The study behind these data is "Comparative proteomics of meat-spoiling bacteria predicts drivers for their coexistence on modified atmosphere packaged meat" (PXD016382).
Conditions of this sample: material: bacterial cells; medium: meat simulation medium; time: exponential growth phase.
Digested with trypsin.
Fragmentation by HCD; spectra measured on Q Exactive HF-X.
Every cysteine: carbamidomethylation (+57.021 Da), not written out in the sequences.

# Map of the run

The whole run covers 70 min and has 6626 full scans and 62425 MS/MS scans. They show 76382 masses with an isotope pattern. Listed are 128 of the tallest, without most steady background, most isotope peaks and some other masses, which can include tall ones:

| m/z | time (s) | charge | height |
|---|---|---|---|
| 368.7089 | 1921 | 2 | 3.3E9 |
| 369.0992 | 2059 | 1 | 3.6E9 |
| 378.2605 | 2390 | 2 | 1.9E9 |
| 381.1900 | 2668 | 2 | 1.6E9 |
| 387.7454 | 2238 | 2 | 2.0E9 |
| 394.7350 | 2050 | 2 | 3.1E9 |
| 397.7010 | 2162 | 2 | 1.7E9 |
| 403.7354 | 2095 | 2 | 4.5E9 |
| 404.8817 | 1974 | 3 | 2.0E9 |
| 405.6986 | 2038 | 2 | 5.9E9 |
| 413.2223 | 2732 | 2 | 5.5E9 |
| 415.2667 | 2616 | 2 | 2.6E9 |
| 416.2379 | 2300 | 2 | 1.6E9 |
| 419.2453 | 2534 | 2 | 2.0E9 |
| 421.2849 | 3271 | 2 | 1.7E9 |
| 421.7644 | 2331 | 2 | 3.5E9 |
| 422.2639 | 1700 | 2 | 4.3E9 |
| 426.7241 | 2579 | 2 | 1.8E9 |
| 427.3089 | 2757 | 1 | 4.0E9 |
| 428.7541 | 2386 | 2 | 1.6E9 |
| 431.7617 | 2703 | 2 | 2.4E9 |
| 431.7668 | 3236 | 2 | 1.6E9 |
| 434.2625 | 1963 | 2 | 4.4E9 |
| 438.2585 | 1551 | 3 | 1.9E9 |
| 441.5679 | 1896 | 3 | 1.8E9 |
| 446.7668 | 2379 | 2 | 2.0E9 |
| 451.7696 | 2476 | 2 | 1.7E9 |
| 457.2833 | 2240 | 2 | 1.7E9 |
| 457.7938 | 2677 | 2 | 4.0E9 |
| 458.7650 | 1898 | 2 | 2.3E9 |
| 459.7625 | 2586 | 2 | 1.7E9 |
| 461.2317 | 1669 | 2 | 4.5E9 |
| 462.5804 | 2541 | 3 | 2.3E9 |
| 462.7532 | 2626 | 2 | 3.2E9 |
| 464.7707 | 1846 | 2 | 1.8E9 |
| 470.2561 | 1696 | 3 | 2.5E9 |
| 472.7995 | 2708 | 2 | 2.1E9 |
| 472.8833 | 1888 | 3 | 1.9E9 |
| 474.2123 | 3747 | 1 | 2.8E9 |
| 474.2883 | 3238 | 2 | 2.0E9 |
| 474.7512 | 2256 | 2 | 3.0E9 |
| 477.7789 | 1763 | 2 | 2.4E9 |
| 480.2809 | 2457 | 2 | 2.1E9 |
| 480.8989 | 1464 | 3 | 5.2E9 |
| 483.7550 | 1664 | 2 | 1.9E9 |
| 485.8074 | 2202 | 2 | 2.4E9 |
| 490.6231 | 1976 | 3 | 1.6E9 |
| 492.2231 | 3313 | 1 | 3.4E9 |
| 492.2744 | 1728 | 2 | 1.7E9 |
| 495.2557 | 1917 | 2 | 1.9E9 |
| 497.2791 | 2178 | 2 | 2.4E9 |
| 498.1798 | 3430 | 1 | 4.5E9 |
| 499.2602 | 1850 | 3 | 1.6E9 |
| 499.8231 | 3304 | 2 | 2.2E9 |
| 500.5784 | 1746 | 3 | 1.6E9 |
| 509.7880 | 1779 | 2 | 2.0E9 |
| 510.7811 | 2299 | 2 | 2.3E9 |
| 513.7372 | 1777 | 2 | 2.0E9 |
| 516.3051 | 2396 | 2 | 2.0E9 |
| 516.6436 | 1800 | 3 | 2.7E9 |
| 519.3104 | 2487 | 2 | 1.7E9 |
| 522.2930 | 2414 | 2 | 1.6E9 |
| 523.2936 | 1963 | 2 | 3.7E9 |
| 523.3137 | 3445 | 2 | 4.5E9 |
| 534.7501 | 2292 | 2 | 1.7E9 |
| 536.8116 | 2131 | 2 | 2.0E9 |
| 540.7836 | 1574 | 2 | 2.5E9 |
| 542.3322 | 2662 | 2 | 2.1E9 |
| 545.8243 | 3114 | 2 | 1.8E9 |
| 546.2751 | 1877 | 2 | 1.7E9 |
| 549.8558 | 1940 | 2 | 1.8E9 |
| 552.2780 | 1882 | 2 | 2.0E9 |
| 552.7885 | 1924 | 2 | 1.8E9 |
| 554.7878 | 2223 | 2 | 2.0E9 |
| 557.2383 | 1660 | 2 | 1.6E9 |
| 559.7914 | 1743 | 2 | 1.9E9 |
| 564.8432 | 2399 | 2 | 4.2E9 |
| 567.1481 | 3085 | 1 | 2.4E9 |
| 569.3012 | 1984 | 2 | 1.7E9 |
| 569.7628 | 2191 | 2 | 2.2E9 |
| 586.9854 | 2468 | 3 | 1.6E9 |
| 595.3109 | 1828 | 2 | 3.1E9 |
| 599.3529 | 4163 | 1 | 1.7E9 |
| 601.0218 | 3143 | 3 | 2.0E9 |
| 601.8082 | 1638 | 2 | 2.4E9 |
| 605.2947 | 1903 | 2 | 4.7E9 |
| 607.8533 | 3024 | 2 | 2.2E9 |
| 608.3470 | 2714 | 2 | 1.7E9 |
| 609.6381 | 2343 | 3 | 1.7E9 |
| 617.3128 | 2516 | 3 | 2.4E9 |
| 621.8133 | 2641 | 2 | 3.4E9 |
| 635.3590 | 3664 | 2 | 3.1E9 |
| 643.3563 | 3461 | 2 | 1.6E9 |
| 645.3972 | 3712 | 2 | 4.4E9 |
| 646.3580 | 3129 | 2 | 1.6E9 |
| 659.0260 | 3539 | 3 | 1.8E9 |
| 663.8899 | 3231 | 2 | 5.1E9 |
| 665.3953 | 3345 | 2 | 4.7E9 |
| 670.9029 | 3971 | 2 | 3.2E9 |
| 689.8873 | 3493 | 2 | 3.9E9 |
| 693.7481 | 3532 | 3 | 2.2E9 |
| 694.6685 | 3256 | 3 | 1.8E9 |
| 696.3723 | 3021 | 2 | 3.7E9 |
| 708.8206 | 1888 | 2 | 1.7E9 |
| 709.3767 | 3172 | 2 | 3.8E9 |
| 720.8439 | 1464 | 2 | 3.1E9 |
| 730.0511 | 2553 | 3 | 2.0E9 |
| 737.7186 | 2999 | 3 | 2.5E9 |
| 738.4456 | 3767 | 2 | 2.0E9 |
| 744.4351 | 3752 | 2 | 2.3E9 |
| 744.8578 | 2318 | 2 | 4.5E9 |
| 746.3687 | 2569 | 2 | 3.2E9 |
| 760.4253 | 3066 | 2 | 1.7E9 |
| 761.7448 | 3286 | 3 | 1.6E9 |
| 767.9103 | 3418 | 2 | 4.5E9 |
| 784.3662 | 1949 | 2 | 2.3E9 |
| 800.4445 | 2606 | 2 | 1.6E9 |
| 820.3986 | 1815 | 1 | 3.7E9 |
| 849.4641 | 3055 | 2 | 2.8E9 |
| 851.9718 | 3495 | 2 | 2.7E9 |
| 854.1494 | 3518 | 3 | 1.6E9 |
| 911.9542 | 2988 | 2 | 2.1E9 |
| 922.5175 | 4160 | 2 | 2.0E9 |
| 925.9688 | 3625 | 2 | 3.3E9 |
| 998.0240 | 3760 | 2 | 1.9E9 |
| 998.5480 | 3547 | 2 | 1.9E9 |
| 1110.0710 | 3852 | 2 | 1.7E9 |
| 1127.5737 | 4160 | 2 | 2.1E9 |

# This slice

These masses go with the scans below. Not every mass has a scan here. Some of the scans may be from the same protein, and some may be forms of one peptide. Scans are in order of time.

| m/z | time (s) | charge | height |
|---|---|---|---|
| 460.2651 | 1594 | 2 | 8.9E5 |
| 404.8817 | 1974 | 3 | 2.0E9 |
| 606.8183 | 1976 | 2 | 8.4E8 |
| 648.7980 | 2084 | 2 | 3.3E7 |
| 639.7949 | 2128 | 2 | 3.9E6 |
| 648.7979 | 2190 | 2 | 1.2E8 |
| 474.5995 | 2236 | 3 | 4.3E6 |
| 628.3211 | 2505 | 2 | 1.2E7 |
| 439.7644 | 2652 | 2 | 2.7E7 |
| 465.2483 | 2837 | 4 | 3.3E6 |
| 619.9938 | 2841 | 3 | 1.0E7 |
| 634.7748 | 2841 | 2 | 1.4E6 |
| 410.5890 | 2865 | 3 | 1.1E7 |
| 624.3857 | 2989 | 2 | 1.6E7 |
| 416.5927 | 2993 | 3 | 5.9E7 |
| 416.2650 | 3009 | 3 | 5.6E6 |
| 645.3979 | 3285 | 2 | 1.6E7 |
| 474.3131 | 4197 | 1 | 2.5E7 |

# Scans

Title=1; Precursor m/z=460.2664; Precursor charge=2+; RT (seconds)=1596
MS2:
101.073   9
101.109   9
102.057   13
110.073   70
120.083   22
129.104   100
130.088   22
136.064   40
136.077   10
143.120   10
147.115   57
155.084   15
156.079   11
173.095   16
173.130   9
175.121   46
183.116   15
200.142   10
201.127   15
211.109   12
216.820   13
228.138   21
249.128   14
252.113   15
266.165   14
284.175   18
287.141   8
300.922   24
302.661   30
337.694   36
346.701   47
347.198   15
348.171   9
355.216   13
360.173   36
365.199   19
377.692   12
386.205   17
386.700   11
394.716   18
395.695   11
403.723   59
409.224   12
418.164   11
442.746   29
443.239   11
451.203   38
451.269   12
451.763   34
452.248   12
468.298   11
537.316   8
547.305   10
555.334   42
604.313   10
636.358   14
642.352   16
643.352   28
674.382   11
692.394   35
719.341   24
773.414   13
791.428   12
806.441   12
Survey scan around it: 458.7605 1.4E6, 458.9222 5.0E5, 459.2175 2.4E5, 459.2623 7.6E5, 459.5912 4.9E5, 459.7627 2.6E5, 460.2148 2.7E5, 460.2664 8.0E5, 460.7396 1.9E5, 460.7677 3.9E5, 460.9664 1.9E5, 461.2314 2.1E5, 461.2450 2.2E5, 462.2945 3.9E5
Likeliest peptide: INHSIAHK
Reliability: 70%
Alternative assignments: INHSLAHK (confidence 30%)
Mass alone cannot separate the I and L versions.
From: Aldehyde-alcohol dehydrogenase (adhE, A0AAW9JXB7)
Marked peaks for the leading candidate:
101.109 K immonium
110.073 H immonium
129.104 y1-H2O
130.088 y1-NH3
147.115 y1
173.130 internal SI-CO
183.116 internal SI-H2O
200.142 a2
201.127 internal SI
211.109 b2-NH3
228.138 b2
252.113 internal NH
266.165 y2-H2O
284.175 y2
337.694 y6-H2O^2+
346.701 y6^2+
348.171 b3-NH3
355.216 y3
365.199 b3
394.716 y7-H2O^2+
403.723 y7^2+
409.224 internal HSIA
451.269 y4-NH3
468.298 y4
547.305 b5-H2O
555.334 y5
636.358 b6
674.382 y6-H2O
692.394 y6
773.414 b7
806.441 y7

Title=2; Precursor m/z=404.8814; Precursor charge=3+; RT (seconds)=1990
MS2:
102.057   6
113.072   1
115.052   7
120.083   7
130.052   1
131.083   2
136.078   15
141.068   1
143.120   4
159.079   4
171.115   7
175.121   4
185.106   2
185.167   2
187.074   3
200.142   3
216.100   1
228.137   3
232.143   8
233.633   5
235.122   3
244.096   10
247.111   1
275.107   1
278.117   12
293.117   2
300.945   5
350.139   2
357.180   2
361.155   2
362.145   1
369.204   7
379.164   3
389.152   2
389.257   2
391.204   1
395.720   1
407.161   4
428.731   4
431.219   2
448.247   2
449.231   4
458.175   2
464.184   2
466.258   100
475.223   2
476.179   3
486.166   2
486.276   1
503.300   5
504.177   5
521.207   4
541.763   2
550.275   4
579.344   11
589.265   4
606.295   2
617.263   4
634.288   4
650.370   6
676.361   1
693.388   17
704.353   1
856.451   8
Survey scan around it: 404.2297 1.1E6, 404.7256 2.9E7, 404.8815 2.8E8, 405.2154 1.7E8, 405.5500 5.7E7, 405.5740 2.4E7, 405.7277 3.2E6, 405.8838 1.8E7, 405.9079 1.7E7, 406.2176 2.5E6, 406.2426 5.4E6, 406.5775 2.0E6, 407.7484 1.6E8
Likeliest peptide: IGGEYNIPHGR
Reliability: 99%
From: Aldehyde-alcohol dehydrogenase (adhE, A0AAW9JXB7)
Marked peaks:
102.057 E immonium
115.052 internal GG
136.078 Y immonium
143.120 a2
159.079 internal GE-CO
171.115 b2
175.121 y1
185.106 y3^2+
187.074 internal GE
200.142 a3
228.137 b3
232.143 y2
233.633 y4^2+
235.122 internal PH
244.096 internal GGE
275.107 internal EY-H2O
278.117 internal YN
293.117 internal EY
350.139 internal GEY
357.180 b4
369.204 y3
389.152 internal EYN-H2O
391.204 internal YNI
407.161 internal EYN
428.731 y7^2+
448.247 y4-H2O
449.231 y4-NH3
464.184 internal GEYN
466.258 y4
541.763 y10-NH3^2+
550.275 y10^2+
579.344 y5
606.295 a6
617.263 b6-NH3
634.288 b6
676.361 y6-NH3
693.388 y6
856.451 y7

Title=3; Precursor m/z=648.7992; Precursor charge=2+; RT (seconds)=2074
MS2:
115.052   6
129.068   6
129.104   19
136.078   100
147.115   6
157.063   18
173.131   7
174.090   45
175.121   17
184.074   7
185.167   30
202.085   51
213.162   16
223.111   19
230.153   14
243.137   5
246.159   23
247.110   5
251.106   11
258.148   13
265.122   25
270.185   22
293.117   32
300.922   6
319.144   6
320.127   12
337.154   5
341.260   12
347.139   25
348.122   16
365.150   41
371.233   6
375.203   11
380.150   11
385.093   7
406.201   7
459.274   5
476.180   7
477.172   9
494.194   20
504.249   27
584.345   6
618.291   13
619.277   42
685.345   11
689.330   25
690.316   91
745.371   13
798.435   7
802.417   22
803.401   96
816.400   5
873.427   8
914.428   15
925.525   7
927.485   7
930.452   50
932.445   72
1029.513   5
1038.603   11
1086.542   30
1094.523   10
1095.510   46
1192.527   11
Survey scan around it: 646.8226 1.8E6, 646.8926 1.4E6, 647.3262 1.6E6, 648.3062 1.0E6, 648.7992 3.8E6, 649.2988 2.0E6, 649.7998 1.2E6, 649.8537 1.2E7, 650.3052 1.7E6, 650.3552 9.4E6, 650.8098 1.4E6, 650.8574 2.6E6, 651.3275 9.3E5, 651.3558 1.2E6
Likeliest peptide: NSYELAN(deam)EEAR
Reliability: 98%
From: Aldehyde-alcohol dehydrogenase (adhE, A0AAW9JXB7)
Marked peaks:
136.078 Y immonium
174.090 a2
175.121 y1
184.074 b2-H2O
202.085 b2
223.111 internal SY-CO
243.137 internal EL
246.159 y2
251.106 internal SY
265.122 internal YE-CO
293.117 internal YE
337.154 a3
347.139 b3-H2O
348.122 b3-NH3
365.150 b3
375.203 y3
380.150 internal SYE
406.201 internal YEL
476.180 b4-H2O
477.172 b4-NH3
494.194 b4
504.249 y4
619.277 y5
690.316 y6
803.401 y7
914.428 y8-H2O
932.445 y8
1095.510 y9

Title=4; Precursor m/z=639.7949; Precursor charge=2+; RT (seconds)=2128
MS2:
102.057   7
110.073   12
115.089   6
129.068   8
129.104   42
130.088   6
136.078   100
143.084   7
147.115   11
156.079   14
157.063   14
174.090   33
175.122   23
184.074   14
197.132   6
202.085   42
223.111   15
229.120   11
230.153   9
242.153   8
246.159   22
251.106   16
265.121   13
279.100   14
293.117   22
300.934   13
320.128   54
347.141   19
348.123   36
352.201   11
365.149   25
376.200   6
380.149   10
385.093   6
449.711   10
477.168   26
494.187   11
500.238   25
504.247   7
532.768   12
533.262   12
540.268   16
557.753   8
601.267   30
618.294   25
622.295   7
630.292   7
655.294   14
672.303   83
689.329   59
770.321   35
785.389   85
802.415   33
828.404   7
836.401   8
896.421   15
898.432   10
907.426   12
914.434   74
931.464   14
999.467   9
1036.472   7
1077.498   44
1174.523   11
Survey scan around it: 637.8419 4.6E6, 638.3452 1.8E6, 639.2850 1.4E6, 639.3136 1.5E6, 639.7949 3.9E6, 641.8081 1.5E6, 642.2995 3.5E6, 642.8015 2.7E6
Likeliest peptide: unknown

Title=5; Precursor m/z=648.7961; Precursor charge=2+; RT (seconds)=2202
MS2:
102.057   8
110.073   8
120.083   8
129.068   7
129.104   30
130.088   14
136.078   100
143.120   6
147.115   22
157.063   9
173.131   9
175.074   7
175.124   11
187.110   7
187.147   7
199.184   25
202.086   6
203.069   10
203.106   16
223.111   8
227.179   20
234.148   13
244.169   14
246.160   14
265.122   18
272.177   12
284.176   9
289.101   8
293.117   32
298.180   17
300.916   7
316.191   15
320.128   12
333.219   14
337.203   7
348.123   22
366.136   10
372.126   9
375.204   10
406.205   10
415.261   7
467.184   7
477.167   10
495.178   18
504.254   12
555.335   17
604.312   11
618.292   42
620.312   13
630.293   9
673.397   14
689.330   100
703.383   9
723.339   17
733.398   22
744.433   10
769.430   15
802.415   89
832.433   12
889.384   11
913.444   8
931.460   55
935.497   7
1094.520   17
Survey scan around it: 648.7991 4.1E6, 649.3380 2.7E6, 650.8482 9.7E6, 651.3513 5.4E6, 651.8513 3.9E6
Likeliest peptide: N(deam)SYELANEEAR
Reliability: 98%
From: Aldehyde-alcohol dehydrogenase (adhE, A0AAW9JXB7)
Marked peaks:
102.057 E immonium
136.078 Y immonium
175.074 a2
203.069 b2
246.160 y2
265.122 internal YE-CO
293.117 internal YE
348.123 b3-H2O
366.136 b3
375.204 y3
406.205 internal YEL
467.184 a4
477.167 b4-H2O
495.178 b4
618.292 y5
689.330 y6
802.415 y7
913.444 y8-H2O
931.460 y8
1094.520 y9

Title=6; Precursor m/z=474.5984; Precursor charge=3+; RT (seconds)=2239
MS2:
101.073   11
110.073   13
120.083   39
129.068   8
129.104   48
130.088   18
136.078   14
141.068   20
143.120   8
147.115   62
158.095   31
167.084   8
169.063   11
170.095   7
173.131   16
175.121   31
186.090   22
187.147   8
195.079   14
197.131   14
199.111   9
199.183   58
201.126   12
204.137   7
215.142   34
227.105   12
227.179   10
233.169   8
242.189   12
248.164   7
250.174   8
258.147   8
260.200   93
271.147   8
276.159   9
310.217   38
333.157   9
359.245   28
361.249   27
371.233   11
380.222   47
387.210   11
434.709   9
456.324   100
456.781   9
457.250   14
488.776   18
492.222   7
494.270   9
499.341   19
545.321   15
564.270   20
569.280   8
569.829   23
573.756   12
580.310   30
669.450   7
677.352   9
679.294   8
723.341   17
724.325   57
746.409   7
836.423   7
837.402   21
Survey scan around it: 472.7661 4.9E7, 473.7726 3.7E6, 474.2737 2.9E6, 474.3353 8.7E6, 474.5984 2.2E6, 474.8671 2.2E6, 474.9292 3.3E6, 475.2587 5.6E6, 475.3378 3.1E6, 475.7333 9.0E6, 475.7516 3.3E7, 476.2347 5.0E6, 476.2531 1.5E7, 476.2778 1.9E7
Likeliest peptide: NAFLGINHSIAHK
Reliability: 40%
Alternative assignments: NAFLGINHSLAHK (confidence 15%)
Mass alone cannot separate the I and L versions.
From: Aldehyde-alcohol dehydrogenase (adhE, A0AAW9JXB7), if the peptide is right
Marked peaks for the leading candidate:
110.073 H immonium
120.083 F immonium
129.104 y1-H2O
130.088 y1-NH3
147.115 y1
158.095 a2
169.063 b2-NH3
186.090 b2
333.157 b3
488.776 y9^2+
545.321 y10^2+

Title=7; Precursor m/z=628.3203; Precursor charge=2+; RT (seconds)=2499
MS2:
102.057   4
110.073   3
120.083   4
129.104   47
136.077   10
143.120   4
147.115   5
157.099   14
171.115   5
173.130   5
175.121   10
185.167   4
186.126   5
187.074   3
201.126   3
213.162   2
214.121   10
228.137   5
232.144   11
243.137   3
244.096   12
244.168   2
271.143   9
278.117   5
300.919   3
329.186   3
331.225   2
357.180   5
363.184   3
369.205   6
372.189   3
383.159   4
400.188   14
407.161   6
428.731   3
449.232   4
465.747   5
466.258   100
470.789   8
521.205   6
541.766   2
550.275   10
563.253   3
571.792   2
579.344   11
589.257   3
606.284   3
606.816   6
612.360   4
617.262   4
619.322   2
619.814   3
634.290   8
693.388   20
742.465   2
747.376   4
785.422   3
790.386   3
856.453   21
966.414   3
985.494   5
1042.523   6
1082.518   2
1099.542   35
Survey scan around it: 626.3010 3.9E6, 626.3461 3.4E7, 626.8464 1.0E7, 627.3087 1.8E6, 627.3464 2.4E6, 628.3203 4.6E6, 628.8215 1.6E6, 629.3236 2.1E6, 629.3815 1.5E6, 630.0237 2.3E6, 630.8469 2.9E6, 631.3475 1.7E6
Against scan 2, the neutral mass is about 43.00 Da heavier. Shared peaks include that scan's y2, y3, y4, y5, y6, y7, y7^2+ and y10^2+. Shifted by that mass: that scan's b2 to 214.121, b3 to 271.143, b4 to 400.188.
Likeliest peptide: (carb)-IGGEYNIPHGR
Reliability: 85%
From: Aldehyde-alcohol dehydrogenase (adhE, A0AAW9JXB7)
Marked peaks:
102.057 E immonium
110.073 H immonium
129.104 a1
136.077 Y immonium
157.099 b1
175.121 y1
186.126 a2
187.074 internal GE
214.121 b2
228.137 internal NI
232.144 y2
244.096 internal GGE
271.143 b3
278.117 internal YN
369.205 y3
372.189 a4
400.188 b4
407.161 internal EYN
428.731 y7^2+
449.232 y4-NH3
466.258 y4
541.766 y10-NH3^2+
550.275 y10^2+
563.253 b5
579.344 y5
693.388 y6
790.386 b7
856.453 y7
985.494 y8
1042.523 y9
1082.518 y10-NH3
1099.542 y10

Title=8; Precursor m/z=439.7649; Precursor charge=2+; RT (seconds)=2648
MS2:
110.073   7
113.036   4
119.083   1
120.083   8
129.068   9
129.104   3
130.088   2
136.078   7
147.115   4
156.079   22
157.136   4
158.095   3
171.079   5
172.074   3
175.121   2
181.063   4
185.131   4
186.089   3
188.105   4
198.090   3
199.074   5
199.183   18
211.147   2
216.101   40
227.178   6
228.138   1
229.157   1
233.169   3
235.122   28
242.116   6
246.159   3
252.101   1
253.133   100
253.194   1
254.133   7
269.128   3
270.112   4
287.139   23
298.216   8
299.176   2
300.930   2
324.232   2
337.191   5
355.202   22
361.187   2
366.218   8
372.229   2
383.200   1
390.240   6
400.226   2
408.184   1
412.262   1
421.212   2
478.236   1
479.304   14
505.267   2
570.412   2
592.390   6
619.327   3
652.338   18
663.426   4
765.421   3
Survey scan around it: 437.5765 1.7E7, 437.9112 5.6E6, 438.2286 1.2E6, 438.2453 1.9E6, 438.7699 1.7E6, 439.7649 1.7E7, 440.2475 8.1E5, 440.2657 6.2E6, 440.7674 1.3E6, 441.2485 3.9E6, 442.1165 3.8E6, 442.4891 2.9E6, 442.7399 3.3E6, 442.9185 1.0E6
Likeliest peptide: TNAILLPH
Reliability: 99%
From: Aldehyde-alcohol dehydrogenase (adhE, A0AAW9JXB7)
Marked peaks:
110.073 H immonium
156.079 y1
157.136 internal AI-CO
158.095 internal NA-CO
185.131 internal AI
186.089 internal NA
188.105 a2
198.090 b2-H2O
199.074 b2-NH3
199.183 internal IL-CO
211.147 internal LP
216.101 b2
227.178 internal IL
235.122 y2-H2O
253.133 y2
269.128 b3-H2O
270.112 b3-NH3
287.139 b3
298.216 internal AIL
299.176 internal NAI
324.232 internal LLP
366.218 y3
372.229 a4
383.200 b4-NH3
400.226 b4
412.262 internal NAIL
479.304 y4
592.390 y5
663.426 y6

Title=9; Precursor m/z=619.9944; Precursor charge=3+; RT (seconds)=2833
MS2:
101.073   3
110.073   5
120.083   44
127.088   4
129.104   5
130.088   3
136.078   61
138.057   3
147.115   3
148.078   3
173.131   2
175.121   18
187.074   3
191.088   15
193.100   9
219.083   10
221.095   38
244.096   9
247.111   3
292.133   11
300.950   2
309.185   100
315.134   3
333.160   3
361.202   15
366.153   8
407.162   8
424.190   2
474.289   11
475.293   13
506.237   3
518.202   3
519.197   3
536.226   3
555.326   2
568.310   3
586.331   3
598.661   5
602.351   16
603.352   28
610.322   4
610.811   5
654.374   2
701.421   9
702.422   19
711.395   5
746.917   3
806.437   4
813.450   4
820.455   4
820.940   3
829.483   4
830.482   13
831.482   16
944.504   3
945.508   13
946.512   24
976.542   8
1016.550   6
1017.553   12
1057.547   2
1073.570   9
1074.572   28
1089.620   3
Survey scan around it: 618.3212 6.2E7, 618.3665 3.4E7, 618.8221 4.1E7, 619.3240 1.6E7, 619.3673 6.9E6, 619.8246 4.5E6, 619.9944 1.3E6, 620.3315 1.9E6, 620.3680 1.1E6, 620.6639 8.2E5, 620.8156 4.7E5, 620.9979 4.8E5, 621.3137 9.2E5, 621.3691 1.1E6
Likeliest peptide: M(ox)AFANAFLGINHSIAHK
Reliability: 95%
From: Aldehyde-alcohol dehydrogenase (adhE, A0AAW9JXB7)
Marked peaks:
110.073 H immonium
120.083 F immonium
129.104 y1-H2O
130.088 y1-NH3
147.115 y1
191.088 a2
219.083 b2
366.153 b3
555.326 y5
598.661 precursor-CH4SO^3+
654.374 y12^2+
711.395 y13^2+
746.917 y14^2+
806.437 y7
820.455 y15^2+
976.542 y9
1089.620 y10

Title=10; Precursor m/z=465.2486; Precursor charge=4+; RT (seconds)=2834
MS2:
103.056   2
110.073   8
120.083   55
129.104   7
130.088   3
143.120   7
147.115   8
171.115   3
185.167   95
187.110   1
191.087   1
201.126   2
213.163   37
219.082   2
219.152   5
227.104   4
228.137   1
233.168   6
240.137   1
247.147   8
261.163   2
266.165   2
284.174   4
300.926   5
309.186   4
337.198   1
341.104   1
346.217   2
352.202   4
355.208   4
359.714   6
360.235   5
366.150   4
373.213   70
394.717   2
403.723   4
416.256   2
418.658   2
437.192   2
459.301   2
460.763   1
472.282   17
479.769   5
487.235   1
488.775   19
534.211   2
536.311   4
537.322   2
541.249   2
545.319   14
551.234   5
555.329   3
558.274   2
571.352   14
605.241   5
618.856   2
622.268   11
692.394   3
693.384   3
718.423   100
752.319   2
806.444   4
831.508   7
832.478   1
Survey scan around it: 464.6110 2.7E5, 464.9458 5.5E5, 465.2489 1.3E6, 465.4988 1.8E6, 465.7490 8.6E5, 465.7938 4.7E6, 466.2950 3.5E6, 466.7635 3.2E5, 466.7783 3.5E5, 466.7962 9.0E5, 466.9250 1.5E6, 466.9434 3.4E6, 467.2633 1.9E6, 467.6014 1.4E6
Same neutral mass as scan 9, in a different charge state and at about the same time. The peaks in common include that scan's b2, b3, y1, y5 and y7.
Likeliest peptide: M(ox)AFANAFLGINHSIAHK
Reliability: 99%
From: Aldehyde-alcohol dehydrogenase (adhE, A0AAW9JXB7)
Marked peaks:
110.073 H immonium
120.083 F immonium
129.104 y1-H2O
130.088 y1-NH3
147.115 y1
191.087 a2
219.082 b2
266.165 y2-H2O
284.174 y2
355.208 y3
366.150 b3
394.717 y7-H2O^2+
403.723 y7^2+
437.192 b4
479.769 y9-H2O^2+
487.235 b5-CH4SO
488.775 y9^2+
534.211 b5-NH3
536.311 y10-H2O^2+
537.322 y5-H2O
545.319 y10^2+
551.234 b5
555.329 y5
558.274 b6-CH4SO
605.241 b6-NH3
618.856 y11^2+
622.268 b6
692.394 y6
752.319 b7-NH3
806.444 y7

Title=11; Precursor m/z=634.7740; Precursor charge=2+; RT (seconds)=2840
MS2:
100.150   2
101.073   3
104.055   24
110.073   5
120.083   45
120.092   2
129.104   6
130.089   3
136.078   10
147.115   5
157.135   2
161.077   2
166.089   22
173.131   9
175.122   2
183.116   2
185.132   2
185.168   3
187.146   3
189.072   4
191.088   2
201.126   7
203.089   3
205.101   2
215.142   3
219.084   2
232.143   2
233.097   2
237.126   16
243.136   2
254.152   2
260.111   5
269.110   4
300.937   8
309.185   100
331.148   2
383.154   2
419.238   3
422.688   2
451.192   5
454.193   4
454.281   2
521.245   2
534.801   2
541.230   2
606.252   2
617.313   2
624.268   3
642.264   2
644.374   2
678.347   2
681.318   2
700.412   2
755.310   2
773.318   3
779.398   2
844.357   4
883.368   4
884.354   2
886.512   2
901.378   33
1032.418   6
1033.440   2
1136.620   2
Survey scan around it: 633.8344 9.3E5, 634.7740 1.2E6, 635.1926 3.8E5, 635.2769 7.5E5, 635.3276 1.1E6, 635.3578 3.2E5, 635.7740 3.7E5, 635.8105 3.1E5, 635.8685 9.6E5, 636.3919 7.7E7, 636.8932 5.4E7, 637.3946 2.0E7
Likeliest peptide: MHNASTMAGMAF
Reliability: 99%
From: Aldehyde-alcohol dehydrogenase (adhE, A0AAW9JXB7)
Marked peaks:
104.055 M immonium
110.073 H immonium
120.083 F immonium
161.077 internal GM-CO
166.089 y1
189.072 internal GM
203.089 internal MA
233.097 internal TM
237.126 y2
260.111 internal MAG
269.110 b2
331.148 internal AGMA
383.154 b3
451.192 b9^2+
454.193 b4
541.230 b5
624.268 b6-H2O
755.310 b7-H2O
773.318 b7
844.357 b8
883.368 b9-H2O
884.354 b9-NH3
901.378 b9
1032.418 b10

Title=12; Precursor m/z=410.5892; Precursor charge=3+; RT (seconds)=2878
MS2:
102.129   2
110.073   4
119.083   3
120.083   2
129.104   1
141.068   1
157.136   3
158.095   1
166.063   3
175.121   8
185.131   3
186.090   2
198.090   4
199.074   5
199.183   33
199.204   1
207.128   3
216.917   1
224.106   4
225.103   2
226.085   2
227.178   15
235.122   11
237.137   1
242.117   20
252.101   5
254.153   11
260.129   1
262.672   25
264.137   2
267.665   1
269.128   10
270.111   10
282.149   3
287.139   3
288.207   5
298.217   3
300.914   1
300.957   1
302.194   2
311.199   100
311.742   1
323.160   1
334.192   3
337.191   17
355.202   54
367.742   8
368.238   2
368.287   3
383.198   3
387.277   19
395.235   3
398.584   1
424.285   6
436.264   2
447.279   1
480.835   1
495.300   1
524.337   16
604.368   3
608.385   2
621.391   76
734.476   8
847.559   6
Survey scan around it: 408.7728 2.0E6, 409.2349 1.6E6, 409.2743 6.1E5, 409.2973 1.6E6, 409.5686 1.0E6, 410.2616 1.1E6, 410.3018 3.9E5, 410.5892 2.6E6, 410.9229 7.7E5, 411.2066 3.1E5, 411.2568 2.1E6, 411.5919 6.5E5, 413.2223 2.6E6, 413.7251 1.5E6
Likeliest peptide: TN(-nh3)AILLPHVIR
Reliability: 70%
From: Aldehyde-alcohol dehydrogenase (adhE, A0AAW9JXB7), if the peptide is right
Marked peaks:
110.073 H immonium
157.136 internal AI-CO
158.095 y1-NH3
175.121 y1
185.131 internal AI
199.074 b2
199.183 internal IL-CO
207.128 internal PH-CO
227.178 internal IL
235.122 internal PH
237.137 internal HV
242.117 a3
252.101 b3-H2O
262.672 y4^2+
270.111 b3
282.149 internal N(-nh3)AI
288.207 y2
298.217 internal AIL
311.199 y5^2+
334.192 internal PHV
355.202 a4
367.742 y6^2+
383.198 b4
387.277 y3
395.235 internal N(-nh3)AIL
424.285 y7^2+
447.279 internal LPHV
524.337 y4
604.368 y5-NH3
621.391 y5
734.476 y6
847.559 y7

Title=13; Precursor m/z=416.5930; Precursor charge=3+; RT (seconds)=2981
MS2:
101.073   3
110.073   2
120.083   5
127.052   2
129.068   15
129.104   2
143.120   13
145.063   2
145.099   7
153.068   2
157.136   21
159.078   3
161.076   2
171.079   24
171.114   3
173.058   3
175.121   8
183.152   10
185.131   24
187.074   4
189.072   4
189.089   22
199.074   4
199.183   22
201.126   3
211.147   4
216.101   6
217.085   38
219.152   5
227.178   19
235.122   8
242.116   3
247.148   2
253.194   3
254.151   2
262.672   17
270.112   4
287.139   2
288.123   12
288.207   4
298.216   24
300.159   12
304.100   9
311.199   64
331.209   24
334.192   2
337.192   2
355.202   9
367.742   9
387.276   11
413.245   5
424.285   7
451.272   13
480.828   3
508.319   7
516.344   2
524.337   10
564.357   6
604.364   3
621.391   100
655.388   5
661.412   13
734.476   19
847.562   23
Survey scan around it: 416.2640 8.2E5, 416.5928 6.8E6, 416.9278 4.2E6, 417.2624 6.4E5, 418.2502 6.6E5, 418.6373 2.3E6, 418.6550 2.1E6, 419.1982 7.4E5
Likeliest peptide: TN(deam)AILLPHVIR
Reliability: 98%
From: Aldehyde-alcohol dehydrogenase (adhE, A0AAW9JXB7)
Marked peaks:
110.073 H immonium
157.136 internal AI-CO
159.078 internal N(deam)A-CO
175.121 y1
183.152 internal LP-CO
185.131 internal AI
187.074 internal N(deam)A
189.089 a2
199.074 b2-H2O
199.183 internal IL-CO
211.147 internal LP
217.085 b2
227.178 internal IL
235.122 internal PH
262.672 y4^2+
270.112 b3-H2O
288.123 b3
288.207 y2
298.216 internal AIL
300.159 internal N(deam)AI
311.199 y5^2+
334.192 internal PHV
367.742 y6^2+
387.276 y3
413.245 internal N(deam)AIL
424.285 y7^2+
480.828 y8^2+
516.344 y9^2+
524.337 y4
604.364 y5-NH3
621.391 y5
734.476 y6
847.562 y7

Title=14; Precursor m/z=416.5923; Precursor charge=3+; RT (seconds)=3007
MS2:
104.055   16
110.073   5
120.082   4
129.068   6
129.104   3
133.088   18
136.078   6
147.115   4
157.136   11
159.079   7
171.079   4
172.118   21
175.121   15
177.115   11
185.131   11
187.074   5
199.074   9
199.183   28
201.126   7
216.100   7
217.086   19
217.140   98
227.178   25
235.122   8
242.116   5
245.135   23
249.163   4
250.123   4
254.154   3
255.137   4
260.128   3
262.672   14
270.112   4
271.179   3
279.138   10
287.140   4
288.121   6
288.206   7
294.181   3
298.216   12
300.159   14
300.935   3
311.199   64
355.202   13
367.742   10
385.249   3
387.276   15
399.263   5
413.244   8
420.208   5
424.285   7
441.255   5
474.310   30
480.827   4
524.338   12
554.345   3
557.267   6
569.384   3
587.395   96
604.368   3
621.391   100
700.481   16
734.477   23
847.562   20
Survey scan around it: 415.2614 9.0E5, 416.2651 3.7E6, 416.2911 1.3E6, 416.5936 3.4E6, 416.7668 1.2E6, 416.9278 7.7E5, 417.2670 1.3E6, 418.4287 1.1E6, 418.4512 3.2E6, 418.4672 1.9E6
The same precursor as scan 13 and at about the same time. The peaks in common include scan 13's y4^2+, y5, y5^2+, y6, y6^2+, y7, y7^2+ and y8^2+.
Likeliest peptide: TN(deam)AILLPHVIR
Reliability: 95%
From: Aldehyde-alcohol dehydrogenase (adhE, A0AAW9JXB7)
Marked peaks:
110.073 H immonium
175.121 y1
199.074 b2-H2O
217.086 b2
260.128 a3
262.672 y4^2+
270.112 b3-H2O
271.179 y2-NH3
288.121 b3
288.206 y2
298.216 internal AIL
300.159 internal N(deam)AI
311.199 y5^2+
367.742 y6^2+
387.276 y3
413.244 internal N(deam)AIL
424.285 y7^2+
480.827 y8^2+
524.338 y4
604.368 y5-NH3
621.391 y5
734.477 y6
847.562 y7

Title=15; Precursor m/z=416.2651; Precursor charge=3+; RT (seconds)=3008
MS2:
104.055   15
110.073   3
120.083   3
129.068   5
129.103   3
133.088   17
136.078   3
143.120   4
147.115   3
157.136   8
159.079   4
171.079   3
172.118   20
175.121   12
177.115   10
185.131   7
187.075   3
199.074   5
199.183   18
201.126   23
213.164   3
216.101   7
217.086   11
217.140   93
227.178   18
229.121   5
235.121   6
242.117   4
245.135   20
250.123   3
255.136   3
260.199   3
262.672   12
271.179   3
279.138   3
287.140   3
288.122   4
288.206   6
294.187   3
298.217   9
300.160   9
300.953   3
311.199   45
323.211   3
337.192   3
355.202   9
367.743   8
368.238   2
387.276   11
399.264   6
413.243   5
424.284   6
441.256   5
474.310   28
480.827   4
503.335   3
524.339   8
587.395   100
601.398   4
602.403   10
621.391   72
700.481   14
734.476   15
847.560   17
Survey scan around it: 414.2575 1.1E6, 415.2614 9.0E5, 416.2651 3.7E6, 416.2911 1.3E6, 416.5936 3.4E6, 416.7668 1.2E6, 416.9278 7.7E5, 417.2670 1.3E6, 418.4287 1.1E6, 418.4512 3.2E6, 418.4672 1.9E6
Compared with scan 14, this peptide measures about 0.98 Da lighter. The peaks in common include scan 14's y4^2+, y5, y5^2+, y6, y6^2+, y7, y7^2+ and y8^2+. Shifted by that mass: scan 14's b2 to 216.101, b3 to 287.140.
Likeliest peptide: TNAILLPHVIR
Reliability: 99%
From: Aldehyde-alcohol dehydrogenase (adhE, A0AAW9JXB7)
Marked peaks:
110.073 H immonium
175.121 y1
199.074 b2-NH3
216.101 b2
262.672 y4^2+
271.179 y2-NH3
287.140 b3
288.206 y2
298.217 internal AIL
311.199 y5^2+
367.743 y6^2+
387.276 y3
424.284 y7^2+
480.827 y8^2+
524.339 y4
621.391 y5
734.476 y6
847.560 y7

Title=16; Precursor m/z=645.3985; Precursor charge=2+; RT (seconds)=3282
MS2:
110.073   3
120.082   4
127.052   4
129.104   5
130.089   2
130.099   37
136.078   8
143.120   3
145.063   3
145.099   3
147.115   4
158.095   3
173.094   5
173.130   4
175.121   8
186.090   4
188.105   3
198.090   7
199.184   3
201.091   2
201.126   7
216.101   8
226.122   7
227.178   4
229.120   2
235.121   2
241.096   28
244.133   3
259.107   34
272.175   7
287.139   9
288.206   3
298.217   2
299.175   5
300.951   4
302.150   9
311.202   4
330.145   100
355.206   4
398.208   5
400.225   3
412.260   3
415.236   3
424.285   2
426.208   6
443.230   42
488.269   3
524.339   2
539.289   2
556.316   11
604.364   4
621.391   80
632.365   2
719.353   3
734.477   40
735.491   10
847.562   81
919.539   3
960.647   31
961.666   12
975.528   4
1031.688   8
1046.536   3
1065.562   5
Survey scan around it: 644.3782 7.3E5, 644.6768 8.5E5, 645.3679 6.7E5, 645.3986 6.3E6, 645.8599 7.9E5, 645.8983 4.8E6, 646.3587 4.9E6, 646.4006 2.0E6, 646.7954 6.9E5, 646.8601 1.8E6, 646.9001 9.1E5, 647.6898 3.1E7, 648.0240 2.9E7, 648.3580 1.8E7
Compared with scan 15, this peptide measures about 43.01 Da heavier. Recurring here: scan 15's y1, y2, y4, y5, y5^2+, y6, y7 and y7^2+. Shifted by that mass: scan 15's b2 to 259.107, b3 to 330.145.
Likeliest peptide: (carb)-TNAILLPHVIR
Reliability: 90%
From: Aldehyde-alcohol dehydrogenase (adhE, A0AAW9JXB7)
Marked peaks:
110.073 H immonium
145.063 b1
158.095 y1-NH3
175.121 y1
186.090 internal NA
199.184 internal IL-CO
227.178 internal IL
235.121 internal PH
241.096 b2-H2O
259.107 b2
288.206 y2
298.217 internal AIL
299.175 internal NAI
302.150 a3
311.202 y5^2+
330.145 b3
412.260 internal NAIL
415.236 a4
424.285 y7^2+
426.208 b4-NH3
443.230 b4
524.339 y4
539.289 b5-NH3
556.316 b5
604.364 y5-NH3
621.391 y5
734.477 y6
847.562 y7
960.647 y8
1031.688 y9

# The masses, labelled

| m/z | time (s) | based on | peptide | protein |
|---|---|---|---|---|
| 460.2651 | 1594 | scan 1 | INHSIAHK (I or L uncertain) | adhE |
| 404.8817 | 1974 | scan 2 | IGGEYNIPHGR | adhE |
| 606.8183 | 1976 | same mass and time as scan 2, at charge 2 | IGGEYNIPHGR | adhE |
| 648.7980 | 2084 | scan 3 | NSYELAN(deam)EEAR | adhE |
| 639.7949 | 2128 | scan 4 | no label | - |
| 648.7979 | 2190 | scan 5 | N(deam)SYELANEEAR | adhE |
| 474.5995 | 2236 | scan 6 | NAFLGINHSIAHK (only a guess) | adhE, if the peptide is right |
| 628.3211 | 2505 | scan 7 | (carb)-IGGEYNIPHGR | adhE |
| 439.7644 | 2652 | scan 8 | TNAILLPH | adhE |
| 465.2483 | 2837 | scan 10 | M(ox)AFANAFLGINHSIAHK | adhE |
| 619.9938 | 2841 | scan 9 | M(ox)AFANAFLGINHSIAHK | adhE |
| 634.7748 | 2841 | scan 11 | MHNASTMAGMAF | adhE |
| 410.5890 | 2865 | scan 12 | TN(-nh3)AILLPHVIR (uncertain) | adhE, if the peptide is right |
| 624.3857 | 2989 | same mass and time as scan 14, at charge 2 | TN(deam)AILLPHVIR | adhE |
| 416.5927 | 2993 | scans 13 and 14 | TN(deam)AILLPHVIR | adhE |
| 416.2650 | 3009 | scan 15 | TNAILLPHVIR | adhE |
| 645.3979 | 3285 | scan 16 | (carb)-TNAILLPHVIR | adhE |
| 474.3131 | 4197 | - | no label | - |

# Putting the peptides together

- Scans 1, 2, 3, 5, 7, 8, 9, 10, 11, 13, 14, 15 and 16: 7 peptides of Aldehyde-alcohol dehydrogenase (adhE, A0AAW9JXB7). These scans cover residues 697-707 and 710-757 of its 869 residues. Scans 6 and 12 may belong here too.